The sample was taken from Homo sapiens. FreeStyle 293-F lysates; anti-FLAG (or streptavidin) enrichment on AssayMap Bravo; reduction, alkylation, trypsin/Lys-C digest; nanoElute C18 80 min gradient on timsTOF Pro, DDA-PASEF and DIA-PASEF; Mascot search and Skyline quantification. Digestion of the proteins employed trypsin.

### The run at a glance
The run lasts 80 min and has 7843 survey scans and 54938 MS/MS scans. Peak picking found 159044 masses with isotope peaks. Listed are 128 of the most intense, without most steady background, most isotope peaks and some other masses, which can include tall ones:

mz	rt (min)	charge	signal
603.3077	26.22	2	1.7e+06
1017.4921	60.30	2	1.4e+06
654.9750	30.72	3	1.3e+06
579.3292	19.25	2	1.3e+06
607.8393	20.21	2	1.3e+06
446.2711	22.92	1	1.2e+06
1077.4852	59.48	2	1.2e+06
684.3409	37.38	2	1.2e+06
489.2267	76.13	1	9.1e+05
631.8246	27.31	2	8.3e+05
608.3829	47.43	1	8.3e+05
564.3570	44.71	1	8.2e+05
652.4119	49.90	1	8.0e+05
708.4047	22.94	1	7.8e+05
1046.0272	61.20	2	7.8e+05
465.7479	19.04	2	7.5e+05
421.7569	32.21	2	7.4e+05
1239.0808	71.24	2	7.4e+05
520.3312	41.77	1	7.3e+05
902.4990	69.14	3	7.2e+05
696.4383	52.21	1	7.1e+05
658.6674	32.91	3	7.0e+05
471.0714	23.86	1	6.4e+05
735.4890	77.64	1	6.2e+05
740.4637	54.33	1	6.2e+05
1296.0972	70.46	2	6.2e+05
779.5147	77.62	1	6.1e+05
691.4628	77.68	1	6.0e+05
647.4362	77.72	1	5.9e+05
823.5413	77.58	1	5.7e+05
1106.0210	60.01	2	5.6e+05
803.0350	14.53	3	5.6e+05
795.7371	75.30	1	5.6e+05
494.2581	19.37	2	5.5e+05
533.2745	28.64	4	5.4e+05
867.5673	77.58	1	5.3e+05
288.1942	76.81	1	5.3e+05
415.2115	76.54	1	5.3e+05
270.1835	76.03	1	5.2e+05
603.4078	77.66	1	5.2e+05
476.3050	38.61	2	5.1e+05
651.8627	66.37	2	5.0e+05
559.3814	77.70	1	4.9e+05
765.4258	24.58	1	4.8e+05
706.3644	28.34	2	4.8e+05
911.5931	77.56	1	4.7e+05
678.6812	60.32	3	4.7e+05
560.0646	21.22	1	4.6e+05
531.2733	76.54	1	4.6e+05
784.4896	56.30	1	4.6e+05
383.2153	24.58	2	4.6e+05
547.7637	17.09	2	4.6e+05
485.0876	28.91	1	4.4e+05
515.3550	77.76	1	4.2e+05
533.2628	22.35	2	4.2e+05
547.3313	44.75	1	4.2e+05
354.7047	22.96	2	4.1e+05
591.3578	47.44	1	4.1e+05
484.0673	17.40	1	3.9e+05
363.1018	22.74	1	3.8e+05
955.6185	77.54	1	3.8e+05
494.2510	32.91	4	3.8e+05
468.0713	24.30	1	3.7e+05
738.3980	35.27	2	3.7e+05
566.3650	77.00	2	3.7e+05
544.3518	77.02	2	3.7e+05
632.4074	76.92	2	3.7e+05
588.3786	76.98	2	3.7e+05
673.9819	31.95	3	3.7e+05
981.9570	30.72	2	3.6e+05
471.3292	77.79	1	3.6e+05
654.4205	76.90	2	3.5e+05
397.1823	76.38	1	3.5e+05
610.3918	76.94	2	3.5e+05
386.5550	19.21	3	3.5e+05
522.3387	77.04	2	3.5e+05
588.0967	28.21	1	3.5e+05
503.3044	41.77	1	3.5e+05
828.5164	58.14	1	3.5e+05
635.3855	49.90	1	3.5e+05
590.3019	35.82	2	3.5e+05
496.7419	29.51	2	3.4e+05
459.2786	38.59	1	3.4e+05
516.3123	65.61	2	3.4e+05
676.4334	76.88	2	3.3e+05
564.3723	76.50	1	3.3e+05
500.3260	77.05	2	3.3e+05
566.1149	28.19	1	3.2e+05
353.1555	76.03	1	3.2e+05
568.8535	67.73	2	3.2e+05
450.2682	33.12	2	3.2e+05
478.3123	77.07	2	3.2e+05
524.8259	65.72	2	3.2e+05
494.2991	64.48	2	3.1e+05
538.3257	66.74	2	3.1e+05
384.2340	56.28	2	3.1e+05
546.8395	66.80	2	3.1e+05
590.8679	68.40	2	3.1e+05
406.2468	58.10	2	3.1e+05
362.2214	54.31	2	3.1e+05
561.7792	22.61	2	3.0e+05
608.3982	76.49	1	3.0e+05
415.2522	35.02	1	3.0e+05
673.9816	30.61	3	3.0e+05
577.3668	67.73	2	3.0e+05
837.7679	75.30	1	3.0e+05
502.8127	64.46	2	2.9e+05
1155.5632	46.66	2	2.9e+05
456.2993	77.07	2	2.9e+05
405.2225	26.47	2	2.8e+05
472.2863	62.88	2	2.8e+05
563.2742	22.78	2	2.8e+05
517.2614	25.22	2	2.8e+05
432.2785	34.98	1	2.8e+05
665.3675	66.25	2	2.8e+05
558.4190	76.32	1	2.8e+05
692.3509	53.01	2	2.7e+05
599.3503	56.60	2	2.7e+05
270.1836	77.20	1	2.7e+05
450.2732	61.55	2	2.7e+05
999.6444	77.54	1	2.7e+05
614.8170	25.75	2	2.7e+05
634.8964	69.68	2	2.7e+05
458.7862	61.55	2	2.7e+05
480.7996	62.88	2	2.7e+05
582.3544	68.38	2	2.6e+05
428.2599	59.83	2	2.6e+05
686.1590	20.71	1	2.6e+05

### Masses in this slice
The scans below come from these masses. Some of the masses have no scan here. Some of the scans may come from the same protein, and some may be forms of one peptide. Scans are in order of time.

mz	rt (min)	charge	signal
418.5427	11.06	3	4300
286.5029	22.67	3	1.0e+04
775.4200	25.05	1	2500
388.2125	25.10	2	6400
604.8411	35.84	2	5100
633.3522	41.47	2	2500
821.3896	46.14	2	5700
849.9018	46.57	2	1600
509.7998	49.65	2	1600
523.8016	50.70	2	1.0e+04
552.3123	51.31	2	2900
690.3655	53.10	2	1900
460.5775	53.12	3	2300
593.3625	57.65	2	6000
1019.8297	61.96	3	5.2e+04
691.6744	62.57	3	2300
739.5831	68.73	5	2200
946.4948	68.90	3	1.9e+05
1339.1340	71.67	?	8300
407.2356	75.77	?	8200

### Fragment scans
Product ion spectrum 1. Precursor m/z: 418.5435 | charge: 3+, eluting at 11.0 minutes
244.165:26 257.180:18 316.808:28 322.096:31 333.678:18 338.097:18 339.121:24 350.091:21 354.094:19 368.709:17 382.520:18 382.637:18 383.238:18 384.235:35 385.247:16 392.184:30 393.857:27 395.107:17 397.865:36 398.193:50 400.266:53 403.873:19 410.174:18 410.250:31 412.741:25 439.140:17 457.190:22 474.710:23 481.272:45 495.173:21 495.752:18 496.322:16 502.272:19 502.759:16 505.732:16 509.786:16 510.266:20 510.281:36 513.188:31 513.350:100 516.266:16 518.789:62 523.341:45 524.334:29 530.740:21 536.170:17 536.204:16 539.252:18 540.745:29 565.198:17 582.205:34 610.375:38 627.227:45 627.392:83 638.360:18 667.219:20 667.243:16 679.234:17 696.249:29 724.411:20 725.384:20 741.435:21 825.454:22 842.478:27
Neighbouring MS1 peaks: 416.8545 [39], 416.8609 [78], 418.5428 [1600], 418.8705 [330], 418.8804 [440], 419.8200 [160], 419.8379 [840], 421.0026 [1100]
Matched peaks: y2 +PK 244.165 | y3 +R 400.266 | y4 +L 513.350 | y4 2+ 257.180 | y5 +N 627.392 | y6 +N 741.435 | y7 +T 842.478 | y9 2+ +GH 518.789 | b4 513.188 | b5 +N 627.227 | b8 2+ +NLR 505.732 | y3-NH3 383.238 | y4-NH3 496.322 | y6-NH3 724.411 | y7-NH3 825.454 | y7-H2O 2+ 412.741 | y8-H2O 2+ 481.272 | y9-H2O 2+ 509.786 | y9-NH3 2+ 510.266 | b4-H2O 495.173 | NLR internal 384.235 | GHTN internal 410.174
Top hit: (cam)-C(cam)GHTNNLRPK, probability 45% / C(cam)GH(cam)TNNLRPK, probability 30%
From: Ubiquitin-ribosomal protein eL40 fusion protein (UBA52, P62987), if the peptide is right

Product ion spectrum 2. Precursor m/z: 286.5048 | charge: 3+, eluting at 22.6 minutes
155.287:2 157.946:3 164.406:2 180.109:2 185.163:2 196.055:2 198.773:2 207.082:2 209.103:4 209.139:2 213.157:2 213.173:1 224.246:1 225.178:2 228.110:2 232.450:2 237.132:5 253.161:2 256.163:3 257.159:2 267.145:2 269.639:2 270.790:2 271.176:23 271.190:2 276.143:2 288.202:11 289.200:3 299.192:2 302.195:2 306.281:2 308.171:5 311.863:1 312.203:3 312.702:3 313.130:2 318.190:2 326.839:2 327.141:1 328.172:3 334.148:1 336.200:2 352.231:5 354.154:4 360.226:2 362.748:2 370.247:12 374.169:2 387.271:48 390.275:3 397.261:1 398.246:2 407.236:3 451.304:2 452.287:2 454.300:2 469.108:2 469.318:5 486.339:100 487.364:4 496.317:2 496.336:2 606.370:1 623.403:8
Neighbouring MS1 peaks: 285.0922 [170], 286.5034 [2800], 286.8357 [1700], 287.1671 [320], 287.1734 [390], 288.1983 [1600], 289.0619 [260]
Matched peaks: y2 +LR 288.202 | y3 +V 387.271 | y4 +V 486.339 | y5 +H 623.403 | y5 2+ 312.203 | y2-NH3 271.176 | y3-NH3 370.247 | y5-NH3 606.370 | b3-H2O 354.154 | AH internal 209.103 | HV-CO internal 209.139 | HV internal 237.132 | AHV internal 308.171 | HVV internal 336.200 | AHVV internal 407.236
Top hit: YAHVVLR, probability 99%
From: Small ribosomal subunit protein uS13 (RPS18, P62269)

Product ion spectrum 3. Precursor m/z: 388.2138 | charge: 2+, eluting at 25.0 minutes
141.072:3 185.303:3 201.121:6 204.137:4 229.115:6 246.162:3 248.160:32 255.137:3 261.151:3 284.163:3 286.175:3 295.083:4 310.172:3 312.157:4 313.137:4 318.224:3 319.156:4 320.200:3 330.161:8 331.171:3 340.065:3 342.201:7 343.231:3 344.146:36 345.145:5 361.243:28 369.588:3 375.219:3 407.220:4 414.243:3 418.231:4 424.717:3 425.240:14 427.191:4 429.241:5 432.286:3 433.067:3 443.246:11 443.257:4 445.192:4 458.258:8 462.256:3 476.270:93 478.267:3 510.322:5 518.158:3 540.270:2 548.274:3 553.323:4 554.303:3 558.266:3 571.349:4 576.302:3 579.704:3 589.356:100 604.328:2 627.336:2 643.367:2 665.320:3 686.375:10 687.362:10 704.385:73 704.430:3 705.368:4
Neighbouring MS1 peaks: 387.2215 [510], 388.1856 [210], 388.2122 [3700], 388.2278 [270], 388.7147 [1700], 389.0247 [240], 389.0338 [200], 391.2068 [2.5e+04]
Matched peaks: y2 +TK 248.160 | y3 +L 361.243 | y4 +D 476.270 | y5 +I 589.356 | y6 +D 704.385 | y3-H2O 343.231 | y4-H2O 458.258 | y5-H2O 571.349 | y5-H2O 2+ 286.175 | y6-H2O 686.375 | IDL internal 342.201 | DID internal 344.146 | IDLT internal 443.246
Top hit: ADIDLTK, probability 99%
From: Small ribosomal subunit protein uS13 (RPS18, P62269) (or a close relative)

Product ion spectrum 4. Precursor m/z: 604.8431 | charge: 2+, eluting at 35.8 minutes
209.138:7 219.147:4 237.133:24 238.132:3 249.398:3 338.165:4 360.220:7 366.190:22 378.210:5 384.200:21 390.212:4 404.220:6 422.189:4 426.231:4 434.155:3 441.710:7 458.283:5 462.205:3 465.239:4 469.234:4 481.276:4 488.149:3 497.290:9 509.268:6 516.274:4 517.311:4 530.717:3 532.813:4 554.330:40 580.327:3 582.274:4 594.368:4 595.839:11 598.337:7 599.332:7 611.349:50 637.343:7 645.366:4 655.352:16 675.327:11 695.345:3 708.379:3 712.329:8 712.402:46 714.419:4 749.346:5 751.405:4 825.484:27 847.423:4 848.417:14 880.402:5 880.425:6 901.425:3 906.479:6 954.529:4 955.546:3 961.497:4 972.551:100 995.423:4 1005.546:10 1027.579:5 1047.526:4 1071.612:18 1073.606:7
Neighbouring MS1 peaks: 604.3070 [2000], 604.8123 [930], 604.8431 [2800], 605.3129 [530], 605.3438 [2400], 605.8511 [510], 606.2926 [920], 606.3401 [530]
Matched peaks: y4 360.220 | y6 +PP 554.330 | y7 +G 611.349 | y8 +T 712.402 | y9 +L 825.484 | y10 +F 972.551 | y11 +V 1071.612 | b2 +HV 237.133 | b3 +F 384.200 | b4 +L 497.290 | b5 +T 598.337 | b6 +G 655.352 | b9 +PPG 906.479 | b10 +V 1005.546 | y10-H2O 954.529 | b3-H2O 366.190 | b5-H2O 580.327 | b6-H2O 637.343 | a2 209.138 | prec-H2O 2+ 595.839
Top hit: HVFLTGPPGVGK, probability 99%
From: Cancer-related nucleoside-triphosphatase (NTPCR, Q9BSD7)

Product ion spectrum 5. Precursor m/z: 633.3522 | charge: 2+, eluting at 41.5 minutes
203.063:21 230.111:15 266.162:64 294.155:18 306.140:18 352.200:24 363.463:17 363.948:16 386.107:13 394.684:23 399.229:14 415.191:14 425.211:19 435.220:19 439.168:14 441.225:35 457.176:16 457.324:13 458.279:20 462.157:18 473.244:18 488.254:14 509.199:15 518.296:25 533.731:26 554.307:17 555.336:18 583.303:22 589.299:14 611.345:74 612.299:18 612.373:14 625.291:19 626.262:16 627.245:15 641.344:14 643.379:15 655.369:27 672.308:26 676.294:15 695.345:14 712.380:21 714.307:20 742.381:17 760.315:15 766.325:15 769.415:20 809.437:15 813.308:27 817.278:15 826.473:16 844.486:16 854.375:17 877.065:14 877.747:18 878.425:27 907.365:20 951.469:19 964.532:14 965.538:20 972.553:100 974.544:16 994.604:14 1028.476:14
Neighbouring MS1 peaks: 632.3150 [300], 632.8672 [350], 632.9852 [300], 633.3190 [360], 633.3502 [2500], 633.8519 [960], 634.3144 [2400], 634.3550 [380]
Matched peaks: y7 611.345 | y10 +FLT 972.553 | b2 +(cam)-HV 294.155 | b3 +F 441.225 | b4 +L 554.307 | b5 +T 655.369 | b6 +G 712.380 | b7 +P 809.437 | b9-H2O 2+ 473.244 | a2 266.162
Top hit: (cam)-HVFLTGPPGVGK, probability 25% / H(cam)VFLTGPPGVGK, probability 20%
From: Cancer-related nucleoside-triphosphatase (NTPCR, Q9BSD7), if the peptide is right

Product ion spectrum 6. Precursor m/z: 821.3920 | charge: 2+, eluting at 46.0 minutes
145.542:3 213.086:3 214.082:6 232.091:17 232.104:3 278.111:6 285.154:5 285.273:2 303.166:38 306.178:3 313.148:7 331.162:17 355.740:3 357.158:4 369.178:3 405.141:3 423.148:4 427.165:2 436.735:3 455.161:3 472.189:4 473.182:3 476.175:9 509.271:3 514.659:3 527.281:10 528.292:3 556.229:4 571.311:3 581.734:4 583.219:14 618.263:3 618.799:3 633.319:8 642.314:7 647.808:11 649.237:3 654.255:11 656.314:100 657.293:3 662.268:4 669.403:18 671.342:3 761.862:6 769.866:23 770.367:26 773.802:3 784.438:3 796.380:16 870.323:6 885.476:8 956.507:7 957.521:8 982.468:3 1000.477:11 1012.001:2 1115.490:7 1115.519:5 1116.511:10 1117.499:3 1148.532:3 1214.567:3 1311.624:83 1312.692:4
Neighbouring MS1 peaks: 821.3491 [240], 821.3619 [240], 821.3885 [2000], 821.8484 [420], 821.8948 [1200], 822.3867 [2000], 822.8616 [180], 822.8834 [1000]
Matched peaks: y5 633.319 | y6 +Y 796.380 | y8 +GF 1000.477 | y9 +D 1115.490 | y10 +V 1214.567 | y11 +P 1311.624 | y11 2+ 656.314 | b3 +SSG 232.091 | b4 +V 331.162 | b6 +PV 527.281 | b7 +D 642.314 | y8-H2O 982.468 | y11-NH3 2+ 647.808 | b3-H2O 214.082 | b4-H2O 313.148 | b6-H2O 509.271 | a4 303.166 | PVDG internal 369.178
Top hit: SSGVPVDGFYTEEVR, probability 99%
From: Cancer-related nucleoside-triphosphatase (NTPCR, Q9BSD7)

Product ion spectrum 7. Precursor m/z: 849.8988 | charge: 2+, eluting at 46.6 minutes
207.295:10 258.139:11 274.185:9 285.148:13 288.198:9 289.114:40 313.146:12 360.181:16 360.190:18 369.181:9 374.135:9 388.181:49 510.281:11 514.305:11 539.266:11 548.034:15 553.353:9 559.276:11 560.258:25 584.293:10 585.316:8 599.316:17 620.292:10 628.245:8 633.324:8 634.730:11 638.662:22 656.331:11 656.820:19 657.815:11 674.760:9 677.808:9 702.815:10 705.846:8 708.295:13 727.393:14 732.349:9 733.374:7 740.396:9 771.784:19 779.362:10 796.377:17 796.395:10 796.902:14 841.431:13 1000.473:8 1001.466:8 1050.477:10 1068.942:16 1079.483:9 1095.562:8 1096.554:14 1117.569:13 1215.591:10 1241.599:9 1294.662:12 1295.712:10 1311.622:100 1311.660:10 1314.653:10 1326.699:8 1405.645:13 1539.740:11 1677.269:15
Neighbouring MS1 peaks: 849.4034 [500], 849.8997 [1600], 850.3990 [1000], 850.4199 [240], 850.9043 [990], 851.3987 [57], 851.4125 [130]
Compared with scan 6, the neutral mass is about 57.01 Da heavier. The peaks in common include that scan's y5, y6, y8 and y11. Shifted by that mass: that scan's b4 to 388.181, b6 to 584.293.
Matched peaks: y2 +VR 274.185 | y5 +TEE 633.324 | y6 +Y 796.377 | y8 +GF 1000.473 | y11 +PVD 1311.622 | y12 2+ +V 705.846 | b3 +(cam)-SSG 289.114 | b4 +V 388.181 | b6 +PV 584.293 | y6-NH3 779.362
Top hit: (cam)-SSGVPVDGFYTEEVR, probability 75%
From: Cancer-related nucleoside-triphosphatase (NTPCR, Q9BSD7), if the peptide is right

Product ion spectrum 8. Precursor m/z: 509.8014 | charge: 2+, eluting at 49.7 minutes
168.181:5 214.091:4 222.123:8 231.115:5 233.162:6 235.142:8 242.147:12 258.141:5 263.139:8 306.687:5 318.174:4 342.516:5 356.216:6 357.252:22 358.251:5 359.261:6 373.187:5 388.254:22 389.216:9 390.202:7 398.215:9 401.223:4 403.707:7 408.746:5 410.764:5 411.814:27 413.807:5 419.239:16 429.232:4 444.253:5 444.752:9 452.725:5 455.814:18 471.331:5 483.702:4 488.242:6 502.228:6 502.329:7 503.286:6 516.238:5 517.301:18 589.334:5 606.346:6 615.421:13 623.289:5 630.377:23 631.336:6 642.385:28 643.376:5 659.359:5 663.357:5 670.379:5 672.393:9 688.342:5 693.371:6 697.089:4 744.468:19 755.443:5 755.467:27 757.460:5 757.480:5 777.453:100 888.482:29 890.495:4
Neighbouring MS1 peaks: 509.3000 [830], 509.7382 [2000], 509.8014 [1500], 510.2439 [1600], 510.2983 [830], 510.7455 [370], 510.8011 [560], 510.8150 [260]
Matched peaks: y3 +LQK 388.254 | y4 +E 517.301 | y5 +L 630.377 | y6 +F 777.453 | b2 +LQ 242.147 | b3 +F 389.216 | b5 +LE 631.336 | y2-NH3 258.141 | y5-H2O 2+ 306.687 | y7-NH3 888.482 | y7-H2O 2+ 444.253 | y7-NH3 2+ 444.752 | LEL internal 356.216 | FLE internal 390.202 | FLEL internal 503.286
Top hit: LQFLELQK, probability 99%
From: RAD50-interacting protein 1 (RINT1, Q6NUQ1)

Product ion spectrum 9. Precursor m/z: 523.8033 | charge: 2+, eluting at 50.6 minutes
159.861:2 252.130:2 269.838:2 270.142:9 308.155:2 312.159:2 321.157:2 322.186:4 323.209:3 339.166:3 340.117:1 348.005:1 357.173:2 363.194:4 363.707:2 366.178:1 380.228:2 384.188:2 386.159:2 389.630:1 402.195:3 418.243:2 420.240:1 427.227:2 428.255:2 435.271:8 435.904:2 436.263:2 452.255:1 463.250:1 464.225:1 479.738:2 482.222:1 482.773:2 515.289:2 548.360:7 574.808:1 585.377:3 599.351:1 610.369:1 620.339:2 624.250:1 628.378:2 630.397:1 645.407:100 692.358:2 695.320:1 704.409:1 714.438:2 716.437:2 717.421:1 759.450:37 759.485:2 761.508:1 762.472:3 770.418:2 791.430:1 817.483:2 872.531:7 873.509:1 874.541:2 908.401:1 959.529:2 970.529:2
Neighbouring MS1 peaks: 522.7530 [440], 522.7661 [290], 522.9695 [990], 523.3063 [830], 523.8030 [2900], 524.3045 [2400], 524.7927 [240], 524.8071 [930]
Matched peaks: y2 +FR 322.186 | y3 +L 435.271 | y5 +PI 645.407 | y5 2+ 323.209 | y6 +N 759.450 | y6 2+ 380.228 | y7 +L 872.531 | b4 402.195 | y3-NH3 418.243 | y5-NH3 628.378 | y7-NH3 2+ 428.255 | b3-H2O 270.142 | b4-H2O 384.188 | b5-NH3 482.222 | prec-NH3 2+ 515.289
Top hit: SSLNPILFR, probability 99%
From: Dolichyl-diphosphooligosaccharide--protein glycosyltransferase 48 kDa subunit (DDOST, P39656)

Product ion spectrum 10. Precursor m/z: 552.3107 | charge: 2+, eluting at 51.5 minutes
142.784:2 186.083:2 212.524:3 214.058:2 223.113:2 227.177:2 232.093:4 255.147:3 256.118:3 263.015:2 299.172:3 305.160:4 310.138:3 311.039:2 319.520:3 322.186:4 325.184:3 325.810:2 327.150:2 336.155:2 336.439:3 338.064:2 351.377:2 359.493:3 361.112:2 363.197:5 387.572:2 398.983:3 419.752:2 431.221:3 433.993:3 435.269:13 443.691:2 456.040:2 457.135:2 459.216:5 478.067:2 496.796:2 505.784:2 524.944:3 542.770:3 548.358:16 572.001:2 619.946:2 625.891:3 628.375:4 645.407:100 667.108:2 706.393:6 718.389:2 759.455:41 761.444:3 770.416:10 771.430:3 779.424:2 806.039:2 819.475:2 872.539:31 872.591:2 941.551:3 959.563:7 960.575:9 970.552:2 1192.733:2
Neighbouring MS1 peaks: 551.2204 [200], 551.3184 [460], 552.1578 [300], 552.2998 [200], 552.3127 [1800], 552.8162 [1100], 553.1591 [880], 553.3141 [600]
Relative to scan 9, the neutral mass is about 57.01 Da heavier. Shared peaks include scan 9's y2, y3, y5, y6 and y7. Shifted by that mass: scan 9's b4 to 459.216.
Matched peaks: y2 +FR 322.186 | y3 +L 435.269 | y4 +I 548.358 | y5 +P 645.407 | y6 +N 759.455 | y7 +L 872.539 | y8 +S 959.563 | b2 +(cam)-SS 232.093 | b4 +LN 459.216 | y2-NH3 305.160 | y5-NH3 628.375 | y8-H2O 941.551 | a4 431.221 | LNP internal 325.184
Top hit: (cam)-SSLNPILFR, probability 85%
From: Dolichyl-diphosphooligosaccharide--protein glycosyltransferase 48 kDa subunit (DDOST, P39656)

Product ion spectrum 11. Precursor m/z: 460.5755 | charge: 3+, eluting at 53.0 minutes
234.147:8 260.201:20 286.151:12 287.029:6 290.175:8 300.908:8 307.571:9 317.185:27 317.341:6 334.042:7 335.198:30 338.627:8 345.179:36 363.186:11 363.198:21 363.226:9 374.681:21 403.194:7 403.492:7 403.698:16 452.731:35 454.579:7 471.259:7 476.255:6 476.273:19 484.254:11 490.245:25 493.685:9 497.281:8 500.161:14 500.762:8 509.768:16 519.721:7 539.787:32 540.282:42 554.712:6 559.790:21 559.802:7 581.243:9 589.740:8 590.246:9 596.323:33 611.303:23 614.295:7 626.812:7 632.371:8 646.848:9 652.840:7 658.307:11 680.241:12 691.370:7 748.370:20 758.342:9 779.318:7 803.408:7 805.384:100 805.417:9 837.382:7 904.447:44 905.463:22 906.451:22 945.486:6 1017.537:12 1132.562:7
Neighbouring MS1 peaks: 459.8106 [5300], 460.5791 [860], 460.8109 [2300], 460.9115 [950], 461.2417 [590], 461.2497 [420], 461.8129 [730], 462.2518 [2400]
Matched peaks: y4 363.186 | y5 +I 476.273 | y7 +GV 632.371 | b6 748.370 | b6 2+ 374.681 | b7 +G 805.384 | b7 2+ 403.194 | b8 +V 904.447 | b8 2+ 452.731 | b9 +I 1017.537 | b10 2+ +T 559.802 | b12 2+ +VS 652.840 | y4-H2O 345.179 | b9-NH3 2+ 500.762 | prec-H2O 3+ 454.579
Top hit: DFLPKM(ox)GVITVSG, probability 90%
From: MICOS complex subunit MIC27 (APOOL, Q6UXV4)

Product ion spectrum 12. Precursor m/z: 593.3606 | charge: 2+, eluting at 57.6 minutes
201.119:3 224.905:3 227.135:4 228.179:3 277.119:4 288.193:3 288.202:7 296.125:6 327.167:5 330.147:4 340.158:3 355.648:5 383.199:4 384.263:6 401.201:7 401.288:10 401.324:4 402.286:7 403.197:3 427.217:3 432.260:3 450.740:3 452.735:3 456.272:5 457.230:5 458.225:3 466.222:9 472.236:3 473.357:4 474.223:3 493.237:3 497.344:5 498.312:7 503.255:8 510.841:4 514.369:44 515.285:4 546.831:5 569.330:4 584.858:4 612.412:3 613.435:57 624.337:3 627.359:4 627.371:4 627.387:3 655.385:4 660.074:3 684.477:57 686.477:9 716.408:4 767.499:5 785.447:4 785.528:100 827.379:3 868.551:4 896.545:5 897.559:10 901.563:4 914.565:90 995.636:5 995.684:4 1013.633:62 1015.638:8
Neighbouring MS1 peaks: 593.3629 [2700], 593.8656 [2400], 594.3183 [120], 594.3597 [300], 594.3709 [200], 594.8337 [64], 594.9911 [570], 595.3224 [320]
Matched peaks: y2 +LR 288.202 | y3 +L 401.288 | y4 +L 514.369 | y5 +V 613.435 | y6 +A 684.477 | y7 +T 785.528 | y8 +E 914.565 | y9 +V 1013.633 | b4 401.201 | b8 785.447 | y3-NH3 384.263 | y4-NH3 497.344 | y7-H2O 767.499 | y8-H2O 896.545 | y9-H2O 995.636 | y9-H2O 2+ 498.312 | b4-H2O 383.199 | prec-NH3 2+ 584.858
Top hit: TAVETAVLLLR, probability 99%
From: T-complex protein 1 subunit gamma (CCT3, P49368)

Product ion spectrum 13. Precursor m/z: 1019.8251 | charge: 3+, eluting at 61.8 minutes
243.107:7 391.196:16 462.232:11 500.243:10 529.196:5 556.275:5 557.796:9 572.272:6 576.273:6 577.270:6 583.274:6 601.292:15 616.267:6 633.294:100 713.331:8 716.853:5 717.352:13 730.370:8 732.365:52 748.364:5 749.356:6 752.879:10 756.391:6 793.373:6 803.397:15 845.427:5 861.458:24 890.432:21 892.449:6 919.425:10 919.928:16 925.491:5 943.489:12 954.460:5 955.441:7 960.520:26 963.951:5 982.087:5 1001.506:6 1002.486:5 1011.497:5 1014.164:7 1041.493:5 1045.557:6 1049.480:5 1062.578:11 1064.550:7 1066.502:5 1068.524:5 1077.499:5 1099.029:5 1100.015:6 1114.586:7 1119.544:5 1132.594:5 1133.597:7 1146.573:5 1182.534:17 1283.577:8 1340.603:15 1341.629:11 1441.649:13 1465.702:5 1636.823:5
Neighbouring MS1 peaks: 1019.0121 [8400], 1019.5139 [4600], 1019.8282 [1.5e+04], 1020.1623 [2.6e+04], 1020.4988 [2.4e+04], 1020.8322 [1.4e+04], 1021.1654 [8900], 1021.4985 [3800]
Matched peaks: none
Top hit: no confident match

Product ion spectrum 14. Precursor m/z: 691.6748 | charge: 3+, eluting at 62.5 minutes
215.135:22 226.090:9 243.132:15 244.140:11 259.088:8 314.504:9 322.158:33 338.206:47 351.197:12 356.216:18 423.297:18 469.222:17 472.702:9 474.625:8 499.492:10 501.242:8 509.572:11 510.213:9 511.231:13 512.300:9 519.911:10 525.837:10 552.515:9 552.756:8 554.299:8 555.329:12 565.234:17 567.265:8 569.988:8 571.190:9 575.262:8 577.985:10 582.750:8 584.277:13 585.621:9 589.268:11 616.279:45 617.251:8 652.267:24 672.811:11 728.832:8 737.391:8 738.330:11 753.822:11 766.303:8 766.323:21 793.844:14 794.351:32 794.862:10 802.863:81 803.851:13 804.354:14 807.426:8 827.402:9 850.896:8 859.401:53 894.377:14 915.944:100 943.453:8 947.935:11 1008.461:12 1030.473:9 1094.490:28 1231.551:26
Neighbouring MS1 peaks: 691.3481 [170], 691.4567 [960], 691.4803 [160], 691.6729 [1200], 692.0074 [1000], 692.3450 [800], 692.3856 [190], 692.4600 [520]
Matched peaks: y2 +M(ox)R 322.158 | y4 +QD 565.234 | y5 +S 652.267 | y6 +N 766.323 | y7 +Q 894.377 | y9 +SI 1094.490 | y10 +H 1231.551 | y10 2+ 616.279 | y11 2+ +I 672.811 | y12 2+ +M 738.330 | y13 2+ +E 802.863 | y14 2+ +L 859.401 | y15 2+ +L 915.944 | b2 +EI 243.132 | b3 +L 356.216 | y4-CH4SO 501.242 | y8-CH4SO 943.453 | y10-CH4SO 2+ 584.277 | y13-H2O 2+ 793.844 | y13-NH3 2+ 794.351 | y14-CH4SO 2+ 827.402 | y14-NH3 2+ 850.896 | b3-H2O 338.206 | a2 215.135 | MIHS internal 469.222 | EMIH internal 511.231
Top hit: EILLEMIHSIQNSQDM(ox)R, probability 99%
From: BAG family molecular chaperone regulator 2 (BAG2, O95816)

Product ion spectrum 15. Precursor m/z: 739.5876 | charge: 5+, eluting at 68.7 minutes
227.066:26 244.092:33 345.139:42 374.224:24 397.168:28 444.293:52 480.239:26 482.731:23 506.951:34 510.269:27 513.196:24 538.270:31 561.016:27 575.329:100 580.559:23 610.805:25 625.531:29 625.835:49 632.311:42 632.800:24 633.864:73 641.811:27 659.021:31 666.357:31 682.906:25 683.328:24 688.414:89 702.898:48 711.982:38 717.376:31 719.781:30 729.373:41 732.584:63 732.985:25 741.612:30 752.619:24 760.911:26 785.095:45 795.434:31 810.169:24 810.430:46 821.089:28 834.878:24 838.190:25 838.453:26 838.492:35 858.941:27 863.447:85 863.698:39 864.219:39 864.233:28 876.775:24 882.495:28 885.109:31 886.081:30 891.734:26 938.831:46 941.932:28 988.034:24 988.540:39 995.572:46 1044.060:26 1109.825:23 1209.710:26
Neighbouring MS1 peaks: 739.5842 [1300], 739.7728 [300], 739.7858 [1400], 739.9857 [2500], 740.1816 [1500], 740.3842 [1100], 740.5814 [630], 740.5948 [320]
Matched peaks: y4 444.293 | y5 +M 575.329 | y6 +L 688.414 | y8 +GH 882.495 | y9 +L 995.572 | y11 +LT 1209.710 | y12 2+ +G 633.864 | y14 3+ +DH 506.951 | y15 2+ +A 795.434 | y20 2+ 1044.060 | b2 +NE 244.092 | b3 +T 345.139 | b2-NH3 227.066
Top hit: NETLDATHLAEFHQIEGVVADHGLTLGHLMGVLR, probability 90%
From: Phenylalanine--tRNA ligase alpha subunit (FARSA, Q9Y285)

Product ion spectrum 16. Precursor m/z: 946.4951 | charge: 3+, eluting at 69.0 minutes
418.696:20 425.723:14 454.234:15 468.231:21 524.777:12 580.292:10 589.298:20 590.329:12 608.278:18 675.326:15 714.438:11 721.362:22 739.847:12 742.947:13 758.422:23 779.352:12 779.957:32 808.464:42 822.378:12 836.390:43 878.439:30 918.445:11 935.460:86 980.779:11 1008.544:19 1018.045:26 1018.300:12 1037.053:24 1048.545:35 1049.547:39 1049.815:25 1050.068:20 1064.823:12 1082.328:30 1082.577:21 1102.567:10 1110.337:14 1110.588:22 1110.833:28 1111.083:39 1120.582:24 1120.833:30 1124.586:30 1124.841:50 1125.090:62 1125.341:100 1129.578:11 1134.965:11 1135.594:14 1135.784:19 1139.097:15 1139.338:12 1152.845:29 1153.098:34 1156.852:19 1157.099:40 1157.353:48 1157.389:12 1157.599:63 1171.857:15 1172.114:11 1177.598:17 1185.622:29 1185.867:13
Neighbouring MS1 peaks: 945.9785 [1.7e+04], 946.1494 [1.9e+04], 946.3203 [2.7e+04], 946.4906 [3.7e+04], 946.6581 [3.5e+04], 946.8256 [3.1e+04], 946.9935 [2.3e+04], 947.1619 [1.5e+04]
Matched peaks: none
Top hit: unknown

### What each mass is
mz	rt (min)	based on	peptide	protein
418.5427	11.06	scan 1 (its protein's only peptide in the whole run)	(cam)-C(cam)GHTNNLRPK (only a guess)	UBA52, if the peptide is right (rests on one peptide)
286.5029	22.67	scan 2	YAHVVLR	RPS18
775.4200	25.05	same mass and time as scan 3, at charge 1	ADIDLTK	RPS18 (or a close relative)
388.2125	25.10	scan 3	ADIDLTK	RPS18 (or a close relative)
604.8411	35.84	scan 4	HVFLTGPPGVGK	NTPCR
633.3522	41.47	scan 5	(cam)-HVFLTGPPGVGK (only a guess)	NTPCR, if the peptide is right
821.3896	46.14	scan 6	SSGVPVDGFYTEEVR	NTPCR
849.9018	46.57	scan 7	(cam)-SSGVPVDGFYTEEVR (uncertain)	NTPCR, if the peptide is right
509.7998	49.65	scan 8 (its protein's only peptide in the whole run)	LQFLELQK	RINT1 (rests on one peptide)
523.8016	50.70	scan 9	SSLNPILFR	DDOST
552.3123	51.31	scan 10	(cam)-SSLNPILFR	DDOST
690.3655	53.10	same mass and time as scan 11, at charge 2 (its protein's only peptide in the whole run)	DFLPKM(ox)GVITVSG	APOOL (rests on one peptide)
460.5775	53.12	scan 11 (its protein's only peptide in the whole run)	DFLPKM(ox)GVITVSG	APOOL (rests on one peptide)
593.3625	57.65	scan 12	TAVETAVLLLR	CCT3
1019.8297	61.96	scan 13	not assigned	-
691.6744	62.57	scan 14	EILLEMIHSIQNSQDM(ox)R	BAG2
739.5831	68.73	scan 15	NETLDATHLAEFHQIEGVVADHGLTLGHLMGVLR	FARSA
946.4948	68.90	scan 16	not assigned	-
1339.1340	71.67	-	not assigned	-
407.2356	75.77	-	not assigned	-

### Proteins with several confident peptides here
- Scans 2 and 3: 2 peptides of Small ribosomal subunit protein uS13 (RPS18, P62269). These scans cover residues 40-46 and 48-54 of its 152 residues. 1 of the peptides could also come from a close relative.
- Scans 4 and 6: 2 peptides of Cancer-related nucleoside-triphosphatase (NTPCR, Q9BSD7). These scans cover residues 4-15 and 28-42 of its 190 residues. Scans 5 and 7 may belong here too.